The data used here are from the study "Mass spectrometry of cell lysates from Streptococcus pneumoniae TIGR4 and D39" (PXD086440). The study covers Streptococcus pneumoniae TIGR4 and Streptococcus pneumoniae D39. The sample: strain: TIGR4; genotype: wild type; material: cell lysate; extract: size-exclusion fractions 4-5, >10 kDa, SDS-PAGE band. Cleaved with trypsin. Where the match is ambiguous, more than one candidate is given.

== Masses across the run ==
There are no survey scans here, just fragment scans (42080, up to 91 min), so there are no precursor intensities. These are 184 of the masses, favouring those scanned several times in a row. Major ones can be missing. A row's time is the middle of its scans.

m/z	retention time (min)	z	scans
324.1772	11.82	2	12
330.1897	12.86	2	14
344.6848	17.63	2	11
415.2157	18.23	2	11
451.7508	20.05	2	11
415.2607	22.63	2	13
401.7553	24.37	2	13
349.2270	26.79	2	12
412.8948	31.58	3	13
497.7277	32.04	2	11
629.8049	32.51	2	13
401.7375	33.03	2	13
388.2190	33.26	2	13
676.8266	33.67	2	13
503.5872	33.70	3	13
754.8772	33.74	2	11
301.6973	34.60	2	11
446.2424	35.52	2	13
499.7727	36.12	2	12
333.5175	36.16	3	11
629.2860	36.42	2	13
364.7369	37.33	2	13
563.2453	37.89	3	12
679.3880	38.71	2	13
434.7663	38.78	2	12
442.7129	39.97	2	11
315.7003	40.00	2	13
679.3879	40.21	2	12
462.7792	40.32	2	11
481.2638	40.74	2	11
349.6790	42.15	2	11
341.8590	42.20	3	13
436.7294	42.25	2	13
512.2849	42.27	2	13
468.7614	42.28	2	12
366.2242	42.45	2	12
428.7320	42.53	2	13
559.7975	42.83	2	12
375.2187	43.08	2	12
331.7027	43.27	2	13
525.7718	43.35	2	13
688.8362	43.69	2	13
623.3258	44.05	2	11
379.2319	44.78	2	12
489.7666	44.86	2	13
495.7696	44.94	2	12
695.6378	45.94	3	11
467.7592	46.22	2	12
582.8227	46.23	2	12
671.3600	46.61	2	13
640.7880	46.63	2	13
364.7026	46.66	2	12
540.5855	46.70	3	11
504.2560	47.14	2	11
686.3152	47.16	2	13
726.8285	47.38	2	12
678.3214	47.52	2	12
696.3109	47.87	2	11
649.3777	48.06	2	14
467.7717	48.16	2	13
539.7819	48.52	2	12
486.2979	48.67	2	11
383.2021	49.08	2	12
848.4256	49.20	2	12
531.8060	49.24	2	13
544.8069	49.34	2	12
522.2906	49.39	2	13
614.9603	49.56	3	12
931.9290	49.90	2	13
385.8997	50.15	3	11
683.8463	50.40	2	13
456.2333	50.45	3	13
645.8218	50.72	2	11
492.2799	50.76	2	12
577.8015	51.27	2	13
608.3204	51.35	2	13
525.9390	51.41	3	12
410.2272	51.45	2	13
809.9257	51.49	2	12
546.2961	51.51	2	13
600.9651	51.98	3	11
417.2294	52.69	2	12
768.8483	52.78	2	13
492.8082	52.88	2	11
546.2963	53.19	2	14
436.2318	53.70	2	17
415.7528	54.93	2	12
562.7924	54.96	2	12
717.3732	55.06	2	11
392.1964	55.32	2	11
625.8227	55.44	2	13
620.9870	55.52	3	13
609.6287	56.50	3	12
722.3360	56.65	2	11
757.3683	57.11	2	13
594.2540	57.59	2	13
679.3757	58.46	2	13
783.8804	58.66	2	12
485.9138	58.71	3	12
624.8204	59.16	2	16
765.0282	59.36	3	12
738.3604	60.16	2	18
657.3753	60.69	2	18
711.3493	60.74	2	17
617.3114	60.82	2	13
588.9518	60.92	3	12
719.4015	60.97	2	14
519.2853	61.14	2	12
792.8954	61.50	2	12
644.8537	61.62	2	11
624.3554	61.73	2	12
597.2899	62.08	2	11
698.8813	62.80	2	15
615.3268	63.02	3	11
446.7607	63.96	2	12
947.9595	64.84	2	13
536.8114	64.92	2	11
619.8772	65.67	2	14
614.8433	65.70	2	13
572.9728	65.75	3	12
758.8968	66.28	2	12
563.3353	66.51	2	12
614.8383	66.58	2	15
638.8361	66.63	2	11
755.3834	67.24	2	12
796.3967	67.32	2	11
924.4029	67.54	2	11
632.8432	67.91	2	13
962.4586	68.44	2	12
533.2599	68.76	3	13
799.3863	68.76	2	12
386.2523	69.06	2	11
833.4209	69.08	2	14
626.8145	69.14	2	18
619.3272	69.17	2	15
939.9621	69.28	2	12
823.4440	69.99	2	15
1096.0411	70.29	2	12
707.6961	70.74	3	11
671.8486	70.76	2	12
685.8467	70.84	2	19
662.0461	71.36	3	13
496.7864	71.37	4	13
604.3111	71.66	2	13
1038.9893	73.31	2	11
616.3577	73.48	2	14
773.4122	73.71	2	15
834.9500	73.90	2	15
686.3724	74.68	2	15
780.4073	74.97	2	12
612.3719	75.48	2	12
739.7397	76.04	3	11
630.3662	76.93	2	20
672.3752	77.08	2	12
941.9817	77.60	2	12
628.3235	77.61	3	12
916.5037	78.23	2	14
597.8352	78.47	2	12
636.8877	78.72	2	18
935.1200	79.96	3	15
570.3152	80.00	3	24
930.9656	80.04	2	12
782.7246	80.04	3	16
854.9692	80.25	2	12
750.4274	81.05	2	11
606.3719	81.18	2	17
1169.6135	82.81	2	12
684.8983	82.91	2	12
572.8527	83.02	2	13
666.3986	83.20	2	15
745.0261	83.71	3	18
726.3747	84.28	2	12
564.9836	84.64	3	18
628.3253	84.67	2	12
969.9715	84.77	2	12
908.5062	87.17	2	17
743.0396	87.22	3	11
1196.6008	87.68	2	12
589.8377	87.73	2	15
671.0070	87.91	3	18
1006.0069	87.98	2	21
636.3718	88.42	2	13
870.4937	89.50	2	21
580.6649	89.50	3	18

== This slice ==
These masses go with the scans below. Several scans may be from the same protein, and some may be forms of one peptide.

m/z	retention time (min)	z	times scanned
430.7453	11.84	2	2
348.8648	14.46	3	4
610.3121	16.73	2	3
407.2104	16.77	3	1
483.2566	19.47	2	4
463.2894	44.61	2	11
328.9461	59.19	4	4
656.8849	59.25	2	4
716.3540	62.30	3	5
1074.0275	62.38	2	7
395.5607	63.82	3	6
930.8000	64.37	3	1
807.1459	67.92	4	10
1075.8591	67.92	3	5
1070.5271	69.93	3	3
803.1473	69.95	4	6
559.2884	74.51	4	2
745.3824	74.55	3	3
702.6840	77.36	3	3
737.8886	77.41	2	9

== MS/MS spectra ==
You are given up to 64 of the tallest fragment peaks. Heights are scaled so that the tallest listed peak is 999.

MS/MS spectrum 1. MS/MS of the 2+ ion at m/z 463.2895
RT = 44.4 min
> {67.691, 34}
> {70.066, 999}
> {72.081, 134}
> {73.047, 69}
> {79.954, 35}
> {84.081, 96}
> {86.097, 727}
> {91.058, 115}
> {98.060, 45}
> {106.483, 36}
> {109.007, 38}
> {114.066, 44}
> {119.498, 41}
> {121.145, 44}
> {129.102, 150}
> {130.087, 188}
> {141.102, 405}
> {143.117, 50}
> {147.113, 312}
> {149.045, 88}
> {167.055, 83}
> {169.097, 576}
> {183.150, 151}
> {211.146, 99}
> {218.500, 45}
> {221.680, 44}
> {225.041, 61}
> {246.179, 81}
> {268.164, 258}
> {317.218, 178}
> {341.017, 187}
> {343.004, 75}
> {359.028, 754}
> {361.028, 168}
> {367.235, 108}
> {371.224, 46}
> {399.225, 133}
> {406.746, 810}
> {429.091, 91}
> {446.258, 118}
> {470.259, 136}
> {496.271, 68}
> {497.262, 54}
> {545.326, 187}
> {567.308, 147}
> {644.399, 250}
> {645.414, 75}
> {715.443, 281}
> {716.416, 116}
Matches: {"IPAVVEAVK": "near certain"}
From: Chaperone protein DnaK (dnaK, P95829)
Matched peaks:
| m/z | ion |
|---|---|
| 70.07 | Imm-P |
| 406.75 | y(8)++ |
| 86.10 | Imm-L/I |
| 169.10 | internal PA |
| 141.10 | internal PA-CO |
| 147.11 | y(1) |
| 715.44 | y(7) |
| 268.16 | internal PAV |
| 644.40 | y(6) |
| 130.09 | y(1)-NH3 |
| 545.33 | y(5) |
| 317.22 | y(3) |
| 183.15 | a(2) |
| 129.10 | y(1)-H2O |
| 72.08 | Imm-V |
| 399.23 | internal AVVE |
| 446.26 | y(4) |
| 367.24 | internal PAVV |
| 211.15 | b(2) |
| 84.08 | Imm-K-NH3 |
| 246.18 | y(2) |

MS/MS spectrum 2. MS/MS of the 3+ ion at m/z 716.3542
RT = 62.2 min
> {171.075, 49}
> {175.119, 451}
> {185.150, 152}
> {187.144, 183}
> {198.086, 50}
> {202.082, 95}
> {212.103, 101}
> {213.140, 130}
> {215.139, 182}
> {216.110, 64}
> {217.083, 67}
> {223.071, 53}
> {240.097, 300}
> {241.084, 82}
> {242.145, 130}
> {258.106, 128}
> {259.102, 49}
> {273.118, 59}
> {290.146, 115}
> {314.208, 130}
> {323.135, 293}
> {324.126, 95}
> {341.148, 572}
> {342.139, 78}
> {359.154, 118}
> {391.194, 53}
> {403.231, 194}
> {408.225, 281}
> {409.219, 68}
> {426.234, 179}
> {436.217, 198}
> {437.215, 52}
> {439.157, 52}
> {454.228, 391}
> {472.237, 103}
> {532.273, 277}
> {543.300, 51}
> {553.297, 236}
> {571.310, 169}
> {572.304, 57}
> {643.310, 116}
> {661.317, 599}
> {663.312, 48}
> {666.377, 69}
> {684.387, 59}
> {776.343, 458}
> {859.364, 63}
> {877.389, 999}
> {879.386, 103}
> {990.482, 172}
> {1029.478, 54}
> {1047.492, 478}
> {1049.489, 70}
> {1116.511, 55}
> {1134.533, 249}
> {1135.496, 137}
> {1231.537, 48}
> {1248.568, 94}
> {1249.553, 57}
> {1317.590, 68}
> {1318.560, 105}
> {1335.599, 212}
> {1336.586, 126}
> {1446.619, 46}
Matches: {"EQTIVIQSNSGLTDEEIDR": "near certain"}
From: Chaperone protein DnaK (dnaK, P95829)
Matched peaks:
| m/z | ion |
|---|---|
| 877.39 | y(7) |
| 661.32 | y(5) |
| 341.15 | b(3)-H2O |
| 1047.49 | y(9) |
| 776.34 | y(6) |
| 175.12 | y(1) |
| 454.23 | b(4)-H2O |
| 240.10 | b(2)-H2O |
| 532.27 | y(4) |
| 1134.53 | y(10) |
| 553.30 | b(5)-H2O |
| 1335.60 | y(12) |
| 403.23 | y(3) |
| 187.14 | internal TI-CO |
| 215.14 | internal TI |
| 990.48 | y(8) |
| 571.31 | b(5) |
| 314.21 | internal TIV |
| 258.11 | b(2) |
| 359.15 | b(3) |
| 643.31 | y(5)-H2O |
| 290.15 | y(2) |
| 1318.56 | y(12)-NH3 |
| 472.24 | b(4) |
| 202.08 | internal SN |
| 1248.57 | y(11) |
| 241.08 | b(2)-NH3 |
| 666.38 | b(6)-H2O |
| 1317.59 | y(12)-H2O |
| 217.08 | internal TD |
| 684.39 | b(6) |
| 273.12 | y(2)-NH3 |
| 1116.51 | y(10)-H2O |
| 1029.48 | y(9)-H2O |
| 259.10 | internal NSG |
| 1231.54 | y(11)-NH3 |
| 1446.62 | y(13)-NH3 |

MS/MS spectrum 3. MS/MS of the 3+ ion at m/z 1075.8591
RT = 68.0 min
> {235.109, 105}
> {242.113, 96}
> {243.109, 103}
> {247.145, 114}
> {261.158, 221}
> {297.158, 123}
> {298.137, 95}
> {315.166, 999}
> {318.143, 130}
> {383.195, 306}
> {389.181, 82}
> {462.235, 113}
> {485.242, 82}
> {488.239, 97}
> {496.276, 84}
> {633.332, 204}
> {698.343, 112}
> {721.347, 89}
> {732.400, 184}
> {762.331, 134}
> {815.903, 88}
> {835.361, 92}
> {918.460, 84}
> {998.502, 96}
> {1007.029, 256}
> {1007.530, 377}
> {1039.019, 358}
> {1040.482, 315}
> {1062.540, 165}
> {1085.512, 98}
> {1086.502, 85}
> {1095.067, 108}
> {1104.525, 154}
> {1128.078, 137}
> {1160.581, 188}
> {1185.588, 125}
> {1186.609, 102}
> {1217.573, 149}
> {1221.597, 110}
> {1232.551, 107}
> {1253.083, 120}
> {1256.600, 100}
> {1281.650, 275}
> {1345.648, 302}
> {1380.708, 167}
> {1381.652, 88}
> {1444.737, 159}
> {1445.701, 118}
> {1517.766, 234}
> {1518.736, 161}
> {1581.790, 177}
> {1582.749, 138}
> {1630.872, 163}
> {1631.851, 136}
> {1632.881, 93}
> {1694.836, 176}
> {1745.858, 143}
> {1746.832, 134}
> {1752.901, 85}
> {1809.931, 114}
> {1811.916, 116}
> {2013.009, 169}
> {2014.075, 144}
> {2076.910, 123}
Matches: {"SQVFSTAADNQPAVDIHVLQGERPM(+15.99)AADNK": "very likely"}
From: Chaperone protein DnaK (dnaK, P95829)
Matched peaks:
| m/z | ion |
|---|---|
| 315.17 | b(3) |
| 1007.53 | y(19)-CH4SO++ M+1 |
| 1039.02 | y(19)++ |
| 383.20 | internal PAVD |
| 1345.65 | y(12) |
| 1281.65 | y(12)-CH4SO |
| 1007.03 | y(19)-CH4SO++ |
| 261.16 | y(2) |
| 633.33 | internal PAVDIH |
| 1581.79 | y(14) |
| 1694.84 | y(15) |
| 1630.87 | y(15)-CH4SO |
| 1444.74 | y(13) |
| 1104.53 | y(10) |
| 1217.57 | y(22)++ |
| 762.33 | y(7) |
| 1185.59 | y(22)-CH4SO++ |
| 297.16 | b(3)-H2O |
| 462.24 | b(4) |
| 698.34 | y(7)-CH4SO |
| 1232.55 | y(11) |
| 298.14 | b(3)-NH3 |
| 721.35 | b(7) |
| 1381.65 | b(26)-NH3++ |
| 1086.50 | y(10)-H2O |
| 496.28 | internal PAVDI |
| 918.46 | y(8) |

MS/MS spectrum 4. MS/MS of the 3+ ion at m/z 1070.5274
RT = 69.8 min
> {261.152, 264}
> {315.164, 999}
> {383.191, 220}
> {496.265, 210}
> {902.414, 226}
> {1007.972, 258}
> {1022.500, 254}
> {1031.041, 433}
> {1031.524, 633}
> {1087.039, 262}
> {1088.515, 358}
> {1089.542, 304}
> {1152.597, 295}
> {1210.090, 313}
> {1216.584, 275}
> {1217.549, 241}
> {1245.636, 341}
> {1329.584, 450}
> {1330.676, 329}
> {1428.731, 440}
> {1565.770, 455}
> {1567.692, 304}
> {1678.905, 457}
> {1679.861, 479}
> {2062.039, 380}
Relative to scan 3, this peptide measures about 16.00 Da lighter. The peaks in common include scan 3's b(3) and y(2). Moved by the same mass, divided by the ion's charge: that scan's y(10) to 1088.52, y(13) to 1428.73, y(14) to 1565.77, y(19)++ to 1031.04.
Matches: {"SQVFSTAADNQPAVDIHVLQGERPMAADNK": "toss-up"}
From: Chaperone protein DnaK (dnaK, P95829), if the peptide is right
Matched peaks:
| m/z | ion |
|---|---|
| 315.16 | b(3) |
| 1565.77 | y(14) |
| 1428.73 | y(13) |
| 1031.04 | y(19)++ |
| 1088.52 | y(10) |
| 1216.58 | y(11) |
| 261.15 | y(2) |
| 1022.50 | y(19)-NH3++ |
| 383.19 | internal PAVD |

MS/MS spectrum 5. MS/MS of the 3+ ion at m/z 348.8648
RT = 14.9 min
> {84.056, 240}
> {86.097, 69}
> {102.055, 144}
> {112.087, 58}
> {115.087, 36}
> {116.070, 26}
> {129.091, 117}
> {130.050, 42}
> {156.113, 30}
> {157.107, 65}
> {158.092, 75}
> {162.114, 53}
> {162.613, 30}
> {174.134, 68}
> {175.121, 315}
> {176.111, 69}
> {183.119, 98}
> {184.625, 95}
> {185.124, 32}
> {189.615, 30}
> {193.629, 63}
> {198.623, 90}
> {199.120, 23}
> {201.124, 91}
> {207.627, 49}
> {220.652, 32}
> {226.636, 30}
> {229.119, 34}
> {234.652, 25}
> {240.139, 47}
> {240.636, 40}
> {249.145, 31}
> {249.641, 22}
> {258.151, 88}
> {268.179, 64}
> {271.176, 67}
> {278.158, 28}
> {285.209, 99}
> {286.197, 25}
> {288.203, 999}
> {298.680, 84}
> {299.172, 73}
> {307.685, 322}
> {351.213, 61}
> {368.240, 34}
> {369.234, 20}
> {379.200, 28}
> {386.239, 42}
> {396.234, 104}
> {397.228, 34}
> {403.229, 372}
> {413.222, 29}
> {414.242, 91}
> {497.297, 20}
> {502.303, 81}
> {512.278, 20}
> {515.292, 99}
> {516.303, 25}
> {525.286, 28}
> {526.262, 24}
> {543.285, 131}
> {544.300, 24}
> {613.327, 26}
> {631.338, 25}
Matches: {"RKEEVDLR": "near certain"}
From: Chaperone protein DnaK (dnaK, P95829)
Matched peaks:
| m/z | ion |
|---|---|
| 288.20 | y(2) |
| 403.23 | y(3) |
| 175.12 | y(1) |
| 102.06 | Imm-E |
| 543.29 | b(4) |
| 396.23 | b(3)-H2O |
| 285.21 | b(2) |
| 515.29 | a(4) |
| 414.24 | b(3) |
| 201.12 | internal EV-CO |
| 198.62 | b(3)-H2O++ |
| 502.30 | y(4) |
| 158.09 | y(1)-NH3 |
| 86.10 | Imm-L/I |
| 271.18 | y(2)-NH3 |
| 157.11 | y(1)-H2O |
| 268.18 | b(2)-NH3 |
| 112.09 | Imm-R-NH3 |
| 207.63 | b(3)++ |
| 229.12 | internal EV |
| 525.29 | b(4)-H2O |
| 379.20 | b(6)++ |
| 613.33 | y(5)-H2O |
| 631.34 | y(5) |
| 526.26 | b(4)-NH3 |

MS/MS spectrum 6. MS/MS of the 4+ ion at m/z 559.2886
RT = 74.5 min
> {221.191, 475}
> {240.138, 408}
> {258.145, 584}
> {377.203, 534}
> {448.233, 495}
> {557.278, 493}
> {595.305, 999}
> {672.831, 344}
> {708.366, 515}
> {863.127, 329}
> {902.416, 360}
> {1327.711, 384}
Matches: {"KEEVDLRNEVDQAIFATEK": "very likely"}
From: Chaperone protein DnaK (dnaK, P95829)
Matched peaks:
| m/z | ion |
|---|---|
| 595.31 | y(5) |
| 258.15 | b(2) |
| 377.20 | y(3) |
| 448.23 | y(4) |
| 557.28 | b(9)++ |
| 240.14 | b(2)-H2O |

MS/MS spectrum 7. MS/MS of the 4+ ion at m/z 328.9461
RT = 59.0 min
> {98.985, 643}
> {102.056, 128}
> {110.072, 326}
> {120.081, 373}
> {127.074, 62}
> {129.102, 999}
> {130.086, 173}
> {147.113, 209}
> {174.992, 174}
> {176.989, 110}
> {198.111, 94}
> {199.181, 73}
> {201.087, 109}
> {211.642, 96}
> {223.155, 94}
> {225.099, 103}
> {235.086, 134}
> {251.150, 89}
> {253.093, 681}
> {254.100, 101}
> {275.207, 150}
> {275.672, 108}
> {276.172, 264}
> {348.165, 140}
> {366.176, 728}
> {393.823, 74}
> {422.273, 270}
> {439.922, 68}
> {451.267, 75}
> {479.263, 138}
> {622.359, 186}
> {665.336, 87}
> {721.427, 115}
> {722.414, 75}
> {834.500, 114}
Matches: {"IIDHLVAEFKK": "near certain"}
From: Chaperone protein DnaK (dnaK, P95829)
Matched peaks:
| m/z | ion |
|---|---|
| 129.10 | y(1)-H2O |
| 366.18 | internal IDH |
| 120.08 | Imm-F |
| 110.07 | Imm-H |
| 422.27 | y(3) |
| 147.11 | y(1) |
| 622.36 | y(5) |
| 130.09 | y(1)-NH3 |
| 275.21 | y(2) |
| 479.26 | b(4) |
| 102.06 | Imm-E |
| 721.43 | y(6) |
| 834.50 | y(7) |
| 211.64 | y(3)++ |
| 451.27 | a(4) |
| 199.18 | a(2) |

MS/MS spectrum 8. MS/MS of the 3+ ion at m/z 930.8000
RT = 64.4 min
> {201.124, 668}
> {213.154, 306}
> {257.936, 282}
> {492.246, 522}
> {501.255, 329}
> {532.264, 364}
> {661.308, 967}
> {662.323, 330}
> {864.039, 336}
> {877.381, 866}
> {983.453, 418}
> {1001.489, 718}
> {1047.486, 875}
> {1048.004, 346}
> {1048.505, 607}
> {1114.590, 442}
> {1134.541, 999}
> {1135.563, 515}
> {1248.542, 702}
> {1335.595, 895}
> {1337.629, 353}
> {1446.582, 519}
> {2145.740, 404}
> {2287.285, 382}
Matches: {"DLGTQKEQTIVIQSNSGLTDEEIDR picked at isotope +1": "very likely"}
From: Chaperone protein DnaK (dnaK, P95829)
Matched peaks:
| m/z | ion |
|---|---|
| 1134.54 | y(10) |
| 661.31 | y(5) |
| 1335.60 | y(12) |
| 1047.49 | y(9) |
| 877.38 | y(7) |
| 1001.49 | b(9) |
| 1248.54 | y(11) |
| 201.12 | a(2) |
| 492.25 | b(9)-H2O++ |
| 1114.59 | b(10) |
| 532.26 | y(4) |
| 501.26 | b(9)++ |

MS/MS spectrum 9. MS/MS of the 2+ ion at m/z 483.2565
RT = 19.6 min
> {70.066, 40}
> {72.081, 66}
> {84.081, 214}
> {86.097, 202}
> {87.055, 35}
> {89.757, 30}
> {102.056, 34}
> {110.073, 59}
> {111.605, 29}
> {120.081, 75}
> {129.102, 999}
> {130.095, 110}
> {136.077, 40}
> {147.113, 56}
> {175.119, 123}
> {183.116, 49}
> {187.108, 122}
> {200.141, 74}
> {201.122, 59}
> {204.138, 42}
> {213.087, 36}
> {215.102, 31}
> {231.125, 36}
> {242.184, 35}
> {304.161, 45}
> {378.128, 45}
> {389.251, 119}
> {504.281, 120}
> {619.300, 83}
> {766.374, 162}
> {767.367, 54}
Matches: {"AKFDDLTR": "near certain"}
From: Chaperone protein DnaK (dnaK, P95829)
Matched peaks:
| m/z | ion |
|---|---|
| 84.08 | Imm-K-NH3 |
| 86.10 | Imm-L/I |
| 766.37 | y(6) |
| 175.12 | y(1) |
| 504.28 | y(4) |
| 389.25 | y(3) |
| 619.30 | y(5) |
| 120.08 | Imm-F |
| 200.14 | b(2) |
| 183.12 | b(2)-NH3 |
| 378.13 | internal FDD |

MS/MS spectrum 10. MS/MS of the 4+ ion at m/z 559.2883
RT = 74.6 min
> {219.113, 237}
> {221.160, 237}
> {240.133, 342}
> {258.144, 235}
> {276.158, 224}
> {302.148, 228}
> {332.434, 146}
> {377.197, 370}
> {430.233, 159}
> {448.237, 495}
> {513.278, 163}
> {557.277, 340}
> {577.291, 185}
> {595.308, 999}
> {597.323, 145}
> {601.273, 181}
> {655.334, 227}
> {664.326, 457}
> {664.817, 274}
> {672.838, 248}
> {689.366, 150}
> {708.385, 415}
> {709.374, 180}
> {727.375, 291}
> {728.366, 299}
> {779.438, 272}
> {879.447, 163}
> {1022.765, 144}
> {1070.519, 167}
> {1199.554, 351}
The same precursor as scan 6 and at about the same time. Recurring here: that scan's b(2), b(9)++, y(3), y(4) and y(5).
Matches: {"KEEVDLRNEVDQAIFATEK": "near certain"}
From: Chaperone protein DnaK (dnaK, P95829)
Matched peaks:
| m/z | ion |
|---|---|
| 595.31 | y(5) |
| 448.24 | y(4) |
| 664.33 | b(11)++ |
| 708.39 | y(6) |
| 377.20 | y(3) |
| 240.13 | b(2)-H2O |
| 557.28 | b(9)++ |
| 728.37 | b(12)++ |
| 779.44 | y(7) |
| 219.11 | internal FA |
| 258.14 | b(2) |
| 655.33 | b(11)-H2O++ |
| 276.16 | y(2) |
| 577.29 | y(5)-H2O |
| 601.27 | b(5) |
| 513.28 | internal LRNE |
| 430.23 | y(4)-H2O |

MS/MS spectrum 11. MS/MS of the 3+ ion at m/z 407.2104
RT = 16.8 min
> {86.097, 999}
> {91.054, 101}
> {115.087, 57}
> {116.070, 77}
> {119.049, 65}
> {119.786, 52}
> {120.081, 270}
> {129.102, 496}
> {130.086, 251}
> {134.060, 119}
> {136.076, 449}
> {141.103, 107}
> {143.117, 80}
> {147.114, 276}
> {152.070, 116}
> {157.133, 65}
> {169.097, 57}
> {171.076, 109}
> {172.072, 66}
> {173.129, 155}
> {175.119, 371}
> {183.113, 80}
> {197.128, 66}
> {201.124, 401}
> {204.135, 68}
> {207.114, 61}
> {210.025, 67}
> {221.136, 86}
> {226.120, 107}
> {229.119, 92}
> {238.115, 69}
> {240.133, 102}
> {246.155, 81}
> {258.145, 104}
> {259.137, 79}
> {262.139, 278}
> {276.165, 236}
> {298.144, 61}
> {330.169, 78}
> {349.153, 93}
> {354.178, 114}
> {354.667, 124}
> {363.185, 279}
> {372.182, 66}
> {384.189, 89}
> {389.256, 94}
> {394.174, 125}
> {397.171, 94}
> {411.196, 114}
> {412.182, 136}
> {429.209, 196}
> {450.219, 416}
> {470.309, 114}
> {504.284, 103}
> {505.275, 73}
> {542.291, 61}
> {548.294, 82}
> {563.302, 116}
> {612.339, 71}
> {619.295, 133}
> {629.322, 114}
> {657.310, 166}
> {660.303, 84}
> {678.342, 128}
Matches: {"KENGIDLSTDK": "near certain"}
From: Chaperone protein DnaK (dnaK, P95829)
Matched peaks:
| m/z | ion |
|---|---|
| 86.10 | Imm-L/I |
| 129.10 | y(1)-H2O |
| 450.22 | y(4) |
| 363.19 | y(3) |
| 262.14 | y(2) |
| 147.11 | y(1) |
| 130.09 | y(1)-NH3 |
| 429.21 | b(4) |
| 412.18 | b(4)-NH3 |
| 563.30 | y(5) |
| 354.18 | b(3)-H2O |
| 411.20 | b(4)-H2O |
| 258.15 | b(2) |
| 240.13 | b(2)-H2O |
| 372.18 | b(3) |
| 542.29 | b(5) |

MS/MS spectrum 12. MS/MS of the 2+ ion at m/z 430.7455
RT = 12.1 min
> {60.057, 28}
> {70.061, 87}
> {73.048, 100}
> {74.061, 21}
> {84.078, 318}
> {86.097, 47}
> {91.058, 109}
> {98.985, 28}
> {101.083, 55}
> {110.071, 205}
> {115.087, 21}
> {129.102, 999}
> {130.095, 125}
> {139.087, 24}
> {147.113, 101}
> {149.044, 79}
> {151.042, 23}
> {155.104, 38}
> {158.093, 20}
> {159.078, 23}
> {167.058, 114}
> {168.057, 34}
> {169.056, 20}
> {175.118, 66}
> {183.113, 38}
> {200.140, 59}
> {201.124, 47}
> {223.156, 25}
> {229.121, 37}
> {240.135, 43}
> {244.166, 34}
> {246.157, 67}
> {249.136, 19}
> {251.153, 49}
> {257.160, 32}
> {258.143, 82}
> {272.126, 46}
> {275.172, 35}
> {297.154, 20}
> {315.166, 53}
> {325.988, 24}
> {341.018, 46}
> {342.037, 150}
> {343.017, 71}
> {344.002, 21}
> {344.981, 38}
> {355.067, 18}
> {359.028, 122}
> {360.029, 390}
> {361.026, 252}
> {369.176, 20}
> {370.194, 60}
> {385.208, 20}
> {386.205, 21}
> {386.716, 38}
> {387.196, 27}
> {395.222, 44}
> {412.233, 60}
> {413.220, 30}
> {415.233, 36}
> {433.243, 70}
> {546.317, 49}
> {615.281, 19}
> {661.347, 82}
Matches: {"AKDLGTQK": "very likely"}
From: Chaperone protein DnaK (dnaK, P95829)
Matched peaks:
| m/z | ion |
|---|---|
| 129.10 | y(1)-H2O |
| 147.11 | y(1) |
| 661.35 | y(6) |
| 258.14 | y(2)-NH3 |
| 433.24 | y(4) |
| 200.14 | b(2) |
| 315.17 | b(3) |
| 546.32 | y(5) |
| 86.10 | Imm-L/I |
| 395.22 | y(7)++ |
| 183.11 | b(2)-NH3 |
| 386.72 | y(7)-NH3++ |
| 415.23 | y(4)-H2O |
| 275.17 | y(2) |
| 257.16 | y(2)-H2O |
| 74.06 | Imm-T |
| 297.15 | b(3)-H2O |

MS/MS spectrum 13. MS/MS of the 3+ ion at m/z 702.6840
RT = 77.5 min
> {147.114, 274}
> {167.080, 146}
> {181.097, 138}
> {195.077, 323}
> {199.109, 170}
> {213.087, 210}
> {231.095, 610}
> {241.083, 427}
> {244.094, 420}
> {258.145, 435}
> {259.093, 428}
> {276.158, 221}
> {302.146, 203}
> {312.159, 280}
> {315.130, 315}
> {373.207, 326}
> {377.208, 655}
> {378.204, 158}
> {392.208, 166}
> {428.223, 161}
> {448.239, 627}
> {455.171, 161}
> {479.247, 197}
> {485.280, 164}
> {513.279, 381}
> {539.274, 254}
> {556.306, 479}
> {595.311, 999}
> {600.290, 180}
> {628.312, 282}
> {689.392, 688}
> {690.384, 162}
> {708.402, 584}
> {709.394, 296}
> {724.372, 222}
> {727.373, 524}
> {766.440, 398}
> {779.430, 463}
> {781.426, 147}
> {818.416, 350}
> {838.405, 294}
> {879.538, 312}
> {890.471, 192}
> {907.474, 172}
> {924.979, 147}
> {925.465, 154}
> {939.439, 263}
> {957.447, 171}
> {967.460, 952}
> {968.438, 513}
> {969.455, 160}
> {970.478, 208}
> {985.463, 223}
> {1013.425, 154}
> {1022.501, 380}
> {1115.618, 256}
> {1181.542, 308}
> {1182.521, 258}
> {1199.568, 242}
Against scan 10, the neutral mass is about 128.09 Da lighter. Recurring here: that scan's y(2), y(4), y(5), y(6) and y(7). Moved by the same mass, divided by the ion's charge: that scan's b(11)++ to 600.29 (b(10)++ here).
Matches: {"EEVDLRNEVDQAIFATEK": "near certain"}
From: Chaperone protein DnaK (dnaK, P95829)
Matched peaks:
| m/z | ion |
|---|---|
| 595.31 | y(5) |
| 967.46 | b(8)-H2O |
| 377.21 | y(3) |
| 448.24 | y(4) |
| 231.10 | a(2) |
| 708.40 | y(6) |
| 968.44 | b(8)-NH3 |
| 779.43 | y(7) |
| 258.15 | y(2)-H2O |
| 259.09 | b(2) |
| 241.08 | b(2)-H2O |
| 244.09 | internal NE |
| 513.28 | internal LRNE |
| 1022.50 | y(9) |
| 315.13 | internal DQA |
| 1181.54 | b(10)-H2O |
| 838.41 | b(7)-H2O |
| 147.11 | y(1) |
| 1182.52 | b(10)-NH3 |
| 1199.57 | b(10) |
| 985.46 | b(8) |
| 724.37 | b(6)-H2O |
| 276.16 | y(2) |
| 890.47 | y(8)-NH3 |
| 600.29 | b(10)++ |
| 907.47 | y(8) |
| 690.38 | y(6)-H2O |
| 455.17 | b(4)-H2O |

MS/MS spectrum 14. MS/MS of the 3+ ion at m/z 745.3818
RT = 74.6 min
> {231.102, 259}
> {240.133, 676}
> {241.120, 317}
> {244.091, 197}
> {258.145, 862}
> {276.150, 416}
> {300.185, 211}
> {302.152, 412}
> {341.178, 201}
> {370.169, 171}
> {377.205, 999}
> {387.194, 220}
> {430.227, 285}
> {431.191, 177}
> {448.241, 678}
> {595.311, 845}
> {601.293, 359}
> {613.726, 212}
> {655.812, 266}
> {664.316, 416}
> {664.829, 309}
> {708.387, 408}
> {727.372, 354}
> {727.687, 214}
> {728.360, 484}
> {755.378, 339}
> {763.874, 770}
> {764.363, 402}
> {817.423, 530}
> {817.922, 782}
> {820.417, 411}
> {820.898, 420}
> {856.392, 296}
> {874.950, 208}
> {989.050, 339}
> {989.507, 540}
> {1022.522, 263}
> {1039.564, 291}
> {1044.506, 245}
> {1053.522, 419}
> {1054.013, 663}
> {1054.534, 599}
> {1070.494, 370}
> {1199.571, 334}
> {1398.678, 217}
Same neutral mass as scan 10, at another charge and at about the same time. Shared peaks include that scan's b(2), b(11)++, b(12)++, y(3), y(4), y(5) and y(6).
Matches: {"KEEVDLRNEVDQAIFATEK": "near certain"}
From: Chaperone protein DnaK (dnaK, P95829)
Matched peaks:
| m/z | ion |
|---|---|
| 377.21 | y(3) |
| 258.15 | b(2) |
| 595.31 | y(5) |
| 817.92 | y(14)++ M+1 |
| 763.87 | b(13)++ |
| 448.24 | y(4) |
| 240.13 | b(2)-H2O |
| 817.42 | y(14)++ |
| 728.36 | b(12)++ |
| 1053.52 | y(18)++ |
| 664.32 | b(11)++ |
| 820.42 | b(14)++ |
| 708.39 | y(6) |
| 601.29 | b(5) |
| 241.12 | b(2)-NH3 |
| 430.23 | y(4)-H2O |
| 655.81 | b(11)-NH3++ |
| 1022.52 | y(9) |
| 1044.51 | b(18)++ |
| 387.19 | b(3) |
| 874.95 | y(15)++ |
| 244.09 | internal NE |

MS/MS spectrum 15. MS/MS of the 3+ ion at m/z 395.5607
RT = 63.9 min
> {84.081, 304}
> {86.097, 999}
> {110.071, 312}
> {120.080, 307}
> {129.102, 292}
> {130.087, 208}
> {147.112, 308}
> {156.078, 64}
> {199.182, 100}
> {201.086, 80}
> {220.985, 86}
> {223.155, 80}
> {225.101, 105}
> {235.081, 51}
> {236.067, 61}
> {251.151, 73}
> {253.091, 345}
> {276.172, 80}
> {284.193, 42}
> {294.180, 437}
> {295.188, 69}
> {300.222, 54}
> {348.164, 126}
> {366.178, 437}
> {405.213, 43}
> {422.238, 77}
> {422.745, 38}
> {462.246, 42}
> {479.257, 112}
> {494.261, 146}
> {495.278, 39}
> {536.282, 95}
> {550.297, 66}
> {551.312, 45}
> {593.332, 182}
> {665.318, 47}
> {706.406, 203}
Against scan 7, the neutral mass is about 128.10 Da lighter. The peaks in common include that scan's b(4) and y(1). Moved by the same mass: that scan's y(3) to 294.18 (y(2) here), y(5) to 494.26 (y(4) here), y(6) to 593.33 (y(5) here), y(7) to 706.41 (y(6) here).
Matches: {"IIDHLVAEFK": "near certain"}
From: Chaperone protein DnaK (dnaK, P95829)
Matched peaks:
| m/z | ion |
|---|---|
| 86.10 | Imm-L/I |
| 366.18 | internal IDH |
| 294.18 | y(2) |
| 253.09 | internal DH |
| 110.07 | Imm-H |
| 147.11 | y(1) |
| 120.08 | Imm-F |
| 84.08 | Imm-K-NH3 |
| 129.10 | y(1)-H2O |
| 130.09 | y(1)-NH3 |
| 706.41 | y(6) |
| 593.33 | y(5) |
| 494.26 | y(4) |
| 479.26 | b(4) |
| 199.18 | a(2) |
| 223.16 | internal HL-CO |
| 201.09 | internal AE |
| 276.17 | y(2)-H2O |
| 422.24 | y(7)++ |
| 251.15 | internal HL |
| 405.21 | y(3)-H2O |
| 284.19 | internal LVA |

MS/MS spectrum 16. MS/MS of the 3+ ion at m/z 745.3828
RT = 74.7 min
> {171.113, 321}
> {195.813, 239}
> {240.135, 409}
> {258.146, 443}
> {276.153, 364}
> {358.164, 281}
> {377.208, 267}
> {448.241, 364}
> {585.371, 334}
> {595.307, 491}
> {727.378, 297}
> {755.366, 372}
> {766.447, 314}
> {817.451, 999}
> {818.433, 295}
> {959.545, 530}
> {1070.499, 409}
The same neutral mass as scan 6, in a different charge state and at about the same time. Shared peaks include scan 6's b(2), y(3), y(4) and y(5).
Matches: {"KEEVDLRNEVDQAIFATEK": "very likely"}
From: Chaperone protein DnaK (dnaK, P95829)
Matched peaks:
| m/z | ion |
|---|---|
| 595.31 | y(5) |
| 258.15 | b(2) |
| 240.14 | b(2)-H2O |
| 755.37 | b(13)-NH3++ |
| 276.15 | y(2) |
| 448.24 | y(4) |
| 358.16 | internal EEV |
| 377.21 | y(3) |

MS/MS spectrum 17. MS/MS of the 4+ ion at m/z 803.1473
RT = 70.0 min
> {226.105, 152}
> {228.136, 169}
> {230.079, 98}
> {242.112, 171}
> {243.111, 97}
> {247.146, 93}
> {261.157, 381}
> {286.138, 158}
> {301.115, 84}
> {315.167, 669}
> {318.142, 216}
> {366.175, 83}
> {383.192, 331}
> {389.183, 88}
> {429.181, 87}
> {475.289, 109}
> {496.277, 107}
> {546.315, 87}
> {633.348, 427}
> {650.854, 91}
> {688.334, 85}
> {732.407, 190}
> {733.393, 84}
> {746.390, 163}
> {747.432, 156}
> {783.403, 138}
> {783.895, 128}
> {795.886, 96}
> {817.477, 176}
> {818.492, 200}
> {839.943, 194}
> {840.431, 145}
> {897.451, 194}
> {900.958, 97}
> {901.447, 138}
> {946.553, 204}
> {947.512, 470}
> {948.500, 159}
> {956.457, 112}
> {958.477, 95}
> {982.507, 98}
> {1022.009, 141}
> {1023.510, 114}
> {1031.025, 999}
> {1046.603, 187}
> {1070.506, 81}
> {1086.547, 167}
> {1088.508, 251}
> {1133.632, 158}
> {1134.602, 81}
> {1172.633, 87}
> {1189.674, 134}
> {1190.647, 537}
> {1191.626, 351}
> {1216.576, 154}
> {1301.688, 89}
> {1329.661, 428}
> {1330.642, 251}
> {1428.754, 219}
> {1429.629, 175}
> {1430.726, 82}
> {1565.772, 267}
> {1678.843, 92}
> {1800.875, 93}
Relative to scan 3, the neutral mass is about 16.00 Da lighter. Recurring here: that scan's b(3) and y(2). Moved by the same mass: scan 3's y(10) to 1088.51, y(11) to 1216.58, y(12) to 1329.66, y(13) to 1428.75, y(14) to 1565.77.
Matches: {"SQVFSTAADNQPAVDIHVLQGERPMAADNK": "very likely"}
From: Chaperone protein DnaK (dnaK, P95829)
Matched peaks:
| m/z | ion |
|---|---|
| 1031.03 | y(19)++ |
| 315.17 | b(3) |
| 1329.66 | y(12) |
| 261.16 | y(2) |
| 383.19 | internal PAVD |
| 1565.77 | y(14) |
| 1088.51 | y(10) |
| 1428.75 | y(13) |
| 897.45 | y(16)++ |
| 839.94 | y(15)++ |
| 1086.55 | y(20)-NH3++ |
| 286.14 | internal AVD |
| 1216.58 | y(11) |
| 1022.01 | y(19)-H2O++ |
| 783.40 | y(14)++ |
| 496.28 | internal PAVDI |
| 982.51 | y(18)++ |
| 1678.84 | y(15) |
| 301.12 | internal ADN |
| 366.18 | internal DIH |
| 1070.51 | y(10)-H2O |

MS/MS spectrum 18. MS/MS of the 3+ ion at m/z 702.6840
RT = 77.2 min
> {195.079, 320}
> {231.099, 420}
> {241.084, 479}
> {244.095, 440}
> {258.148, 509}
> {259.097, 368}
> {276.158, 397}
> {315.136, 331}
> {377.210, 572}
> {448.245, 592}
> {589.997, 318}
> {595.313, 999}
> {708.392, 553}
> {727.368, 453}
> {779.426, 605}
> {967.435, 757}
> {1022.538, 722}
The same precursor as scan 13 and at about the same time. Shared peaks include that scan's b(2), y(2), y(3), y(4), y(5), y(6) and y(7).
Matches: {"EEVDLRNEVDQAIFATEK": "very likely"}
From: Chaperone protein DnaK (dnaK, P95829)
Matched peaks:
| m/z | ion |
|---|---|
| 595.31 | y(5) |
| 967.44 | b(8)-H2O |
| 1022.54 | y(9) |
| 779.43 | y(7) |
| 448.25 | y(4) |
| 377.21 | y(3) |
| 708.39 | y(6) |
| 258.15 | y(2)-H2O |
| 241.08 | b(2)-H2O |
| 244.10 | internal NE |
| 231.10 | a(2) |
| 276.16 | y(2) |
| 259.10 | b(2) |
| 315.14 | internal DQA |

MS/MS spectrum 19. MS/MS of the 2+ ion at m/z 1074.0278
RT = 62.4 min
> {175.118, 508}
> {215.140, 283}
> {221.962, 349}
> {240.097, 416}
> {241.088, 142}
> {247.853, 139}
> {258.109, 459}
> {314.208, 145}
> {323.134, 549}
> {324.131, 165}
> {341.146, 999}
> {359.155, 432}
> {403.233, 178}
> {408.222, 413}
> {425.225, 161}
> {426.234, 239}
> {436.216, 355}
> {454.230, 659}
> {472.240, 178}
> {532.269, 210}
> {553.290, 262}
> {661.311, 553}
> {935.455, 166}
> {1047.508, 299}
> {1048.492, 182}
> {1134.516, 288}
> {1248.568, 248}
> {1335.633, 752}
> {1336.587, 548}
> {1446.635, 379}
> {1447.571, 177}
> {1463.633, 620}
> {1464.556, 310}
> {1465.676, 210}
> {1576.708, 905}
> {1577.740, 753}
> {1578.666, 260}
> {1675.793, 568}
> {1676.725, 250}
The same neutral mass as scan 2, at another charge and at about the same time. Shared peaks include scan 2's b(4), y(1), y(3), y(4), y(5), y(9), y(10) and y(11).
Matches: {"EQTIVIQSNSGLTDEEIDR": "near certain"}
From: Chaperone protein DnaK (dnaK, P95829)
Matched peaks:
| m/z | ion |
|---|---|
| 341.15 | b(3)-H2O |
| 454.23 | b(4)-H2O |
| 1463.63 | y(13) |
| 1675.79 | y(15) |
| 661.31 | y(5) |
| 175.12 | y(1) |
| 258.11 | b(2) |
| 359.16 | b(3) |
| 240.10 | b(2)-H2O |
| 1446.64 | y(13)-NH3 |
| 1047.51 | y(9) |
| 1134.52 | y(10) |
| 215.14 | internal TI |
| 553.29 | b(5)-H2O |
| 1248.57 | y(11) |
| 532.27 | y(4) |
| 403.23 | y(3) |
| 472.24 | b(4) |
| 314.21 | internal TIV |

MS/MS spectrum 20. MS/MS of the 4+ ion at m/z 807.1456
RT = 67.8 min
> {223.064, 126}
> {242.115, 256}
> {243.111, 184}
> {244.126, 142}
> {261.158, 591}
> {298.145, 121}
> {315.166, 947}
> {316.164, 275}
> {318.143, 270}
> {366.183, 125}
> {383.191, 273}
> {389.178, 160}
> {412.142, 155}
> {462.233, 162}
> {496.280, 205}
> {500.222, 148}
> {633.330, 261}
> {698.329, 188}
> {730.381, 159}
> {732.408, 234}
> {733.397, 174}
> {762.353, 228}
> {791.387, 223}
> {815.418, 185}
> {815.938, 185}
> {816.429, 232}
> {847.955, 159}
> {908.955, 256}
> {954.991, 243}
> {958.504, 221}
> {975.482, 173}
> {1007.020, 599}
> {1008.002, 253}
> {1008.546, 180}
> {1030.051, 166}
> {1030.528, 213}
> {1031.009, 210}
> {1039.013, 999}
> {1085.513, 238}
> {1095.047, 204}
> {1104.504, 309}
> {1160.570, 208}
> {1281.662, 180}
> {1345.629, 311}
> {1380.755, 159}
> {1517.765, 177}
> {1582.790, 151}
The same neutral mass as scan 3, in a different charge state and at about the same time. Shared peaks include scan 3's b(3), b(4), y(2), y(10), y(12) and y(19)++.
Matches: {"SQVFSTAADNQPAVDIHVLQGERPM(+15.99)AADNK": "very likely"}
From: Chaperone protein DnaK (dnaK, P95829)
Matched peaks:
| m/z | ion |
|---|---|
| 1039.01 | y(19)++ |
| 315.17 | b(3) |
| 1007.02 | y(19)-CH4SO++ |
| 261.16 | y(2) |
| 1345.63 | y(12) |
| 1104.50 | y(10) |
| 383.19 | internal PAVD |
| 633.33 | internal PAVDIH |
| 954.99 | y(17)++ |
| 762.35 | y(7) |
| 791.39 | y(14)++ |
| 1030.53 | y(19)-NH3++ |
| 462.23 | b(4) |
| 244.13 | y(2)-NH3 |
| 298.15 | b(3)-NH3 |

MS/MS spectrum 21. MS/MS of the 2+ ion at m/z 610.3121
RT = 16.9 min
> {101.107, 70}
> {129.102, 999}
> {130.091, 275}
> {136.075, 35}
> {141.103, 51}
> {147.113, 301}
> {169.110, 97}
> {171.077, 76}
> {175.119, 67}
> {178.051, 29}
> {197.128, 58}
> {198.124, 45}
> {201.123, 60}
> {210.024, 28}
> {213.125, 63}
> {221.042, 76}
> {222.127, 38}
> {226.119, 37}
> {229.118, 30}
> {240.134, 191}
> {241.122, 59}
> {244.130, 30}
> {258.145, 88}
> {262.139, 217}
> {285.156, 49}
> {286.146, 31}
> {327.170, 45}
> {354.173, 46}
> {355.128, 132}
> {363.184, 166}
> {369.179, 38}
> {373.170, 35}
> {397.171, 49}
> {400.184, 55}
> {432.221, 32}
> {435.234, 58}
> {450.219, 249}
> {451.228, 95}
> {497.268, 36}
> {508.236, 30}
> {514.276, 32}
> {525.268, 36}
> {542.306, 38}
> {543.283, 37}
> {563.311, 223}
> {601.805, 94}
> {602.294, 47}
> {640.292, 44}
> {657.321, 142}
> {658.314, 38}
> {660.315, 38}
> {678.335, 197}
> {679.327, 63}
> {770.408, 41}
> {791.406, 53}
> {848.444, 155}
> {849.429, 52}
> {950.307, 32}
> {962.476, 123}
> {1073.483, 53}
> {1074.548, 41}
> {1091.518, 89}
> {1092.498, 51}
Same neutral mass as scan 11, at another charge and at about the same time. Recurring here: scan 11's b(2), y(1), y(2), y(3), y(4) and y(5).
Matches: {"KENGIDLSTDK": "near certain"}
From: Chaperone protein DnaK (dnaK, P95829)
Matched peaks:
| m/z | ion |
|---|---|
| 129.10 | y(1)-H2O |
| 147.11 | y(1) |
| 450.22 | y(4) |
| 563.31 | y(5) |
| 262.14 | y(2) |
| 678.34 | y(6) |
| 240.13 | b(2)-H2O |
| 363.18 | y(3) |
| 848.44 | y(8) |
| 657.32 | b(6) |
| 962.48 | y(9) |
| 601.81 | parent-NH3++ |
| 1091.52 | y(10) |
| 258.15 | b(2) |
| 101.11 | a(1) |
| 201.12 | internal LS |
| 241.12 | b(2)-NH3 |
| 400.18 | internal NGID |
| 791.41 | y(7) |
| 285.16 | internal NGI |
| 354.17 | b(3)-H2O |
| 640.29 | b(6)-NH3 |
| 770.41 | b(7) |
| 660.32 | y(6)-H2O |
| 525.27 | b(5)-NH3 |
| 244.13 | y(2)-H2O |
| 229.12 | internal ID |

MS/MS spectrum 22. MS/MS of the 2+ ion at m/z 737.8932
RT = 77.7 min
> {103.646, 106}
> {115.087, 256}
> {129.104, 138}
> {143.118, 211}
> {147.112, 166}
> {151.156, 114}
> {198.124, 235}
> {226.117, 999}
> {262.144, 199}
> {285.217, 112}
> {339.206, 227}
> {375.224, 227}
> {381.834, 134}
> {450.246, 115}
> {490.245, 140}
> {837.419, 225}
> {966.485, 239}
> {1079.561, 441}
Matches: {"GIPQIEVTFDIDK": "near certain"}
From: Chaperone protein DnaK (dnaK, P95829)
Matched peaks:
| m/z | ion |
|---|---|
| 226.12 | internal PQ |
| 1079.56 | y(9) |
| 966.49 | y(8) |
| 198.12 | internal PQ-CO |
| 375.22 | y(3) |
| 837.42 | y(7) |
| 143.12 | a(2) |
| 262.14 | y(2) |
| 147.11 | y(1) |
| 490.25 | y(4) |
| 129.10 | y(1)-H2O |

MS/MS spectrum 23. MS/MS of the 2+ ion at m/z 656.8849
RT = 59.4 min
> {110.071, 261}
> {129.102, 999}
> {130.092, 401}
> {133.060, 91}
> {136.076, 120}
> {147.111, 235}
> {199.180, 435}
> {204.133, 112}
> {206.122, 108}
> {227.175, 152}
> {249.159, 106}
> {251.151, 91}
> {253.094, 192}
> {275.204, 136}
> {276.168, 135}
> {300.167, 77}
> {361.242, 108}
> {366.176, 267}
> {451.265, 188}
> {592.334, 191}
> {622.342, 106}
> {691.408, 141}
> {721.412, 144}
Same neutral mass as scan 7, at another charge and at about the same time. Shared peaks include that scan's y(1), y(2) and y(6).
Matches: {"IIDHLVAEFKK": "near certain"}
From: Chaperone protein DnaK (dnaK, P95829)
Matched peaks:
| m/z | ion |
|---|---|
| 129.10 | y(1)-H2O |
| 199.18 | a(2) |
| 366.18 | internal IDH |
| 110.07 | Imm-H |
| 147.11 | y(1) |
| 592.33 | b(5) |
| 227.18 | b(2) |
| 721.41 | y(6) |
| 691.41 | b(6) |
| 275.20 | y(2) |
| 622.34 | y(5) |

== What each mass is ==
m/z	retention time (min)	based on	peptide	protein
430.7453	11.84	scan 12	AKDLGTQK	dnaK
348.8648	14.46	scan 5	RKEEVDLR	dnaK
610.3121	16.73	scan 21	KENGIDLSTDK	dnaK
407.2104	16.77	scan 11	KENGIDLSTDK	dnaK
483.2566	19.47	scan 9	AKFDDLTR	dnaK
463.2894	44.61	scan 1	IPAVVEAVK	dnaK
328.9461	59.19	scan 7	IIDHLVAEFKK	dnaK
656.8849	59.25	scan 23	IIDHLVAEFKK	dnaK
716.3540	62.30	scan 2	EQTIVIQSNSGLTDEEIDR	dnaK
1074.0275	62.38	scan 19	EQTIVIQSNSGLTDEEIDR	dnaK
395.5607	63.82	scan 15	IIDHLVAEFK	dnaK
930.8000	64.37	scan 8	DLGTQKEQTIVIQSNSGLTDEEIDR picked at isotope +1	dnaK
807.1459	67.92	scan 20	SQVFSTAADNQPAVDIHVLQGERPM(+15.99)AADNK	dnaK
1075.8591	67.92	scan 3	SQVFSTAADNQPAVDIHVLQGERPM(+15.99)AADNK	dnaK
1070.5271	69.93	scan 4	SQVFSTAADNQPAVDIHVLQGERPMAADNK (uncertain)	dnaK, if the peptide is right
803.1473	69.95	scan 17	SQVFSTAADNQPAVDIHVLQGERPMAADNK	dnaK
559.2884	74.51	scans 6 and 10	KEEVDLRNEVDQAIFATEK	dnaK
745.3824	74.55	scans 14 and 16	KEEVDLRNEVDQAIFATEK	dnaK
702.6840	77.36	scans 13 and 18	EEVDLRNEVDQAIFATEK	dnaK
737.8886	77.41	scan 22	GIPQIEVTFDIDK	dnaK

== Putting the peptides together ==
- Scans 1, 2, 3, 5, 6, 7, 8, 9, 10, 11, 12, 13, 14, 15, 16, 17, 18, 19, 20, 21, 22 and 23: 13 peptides of Chaperone protein DnaK (dnaK, P95829). These scans cover residues 206-226, 273-280, 316-324, 393-422, 438-450, 458-484 and 499-518 of its 607 residues. Scan 4 may belong here too.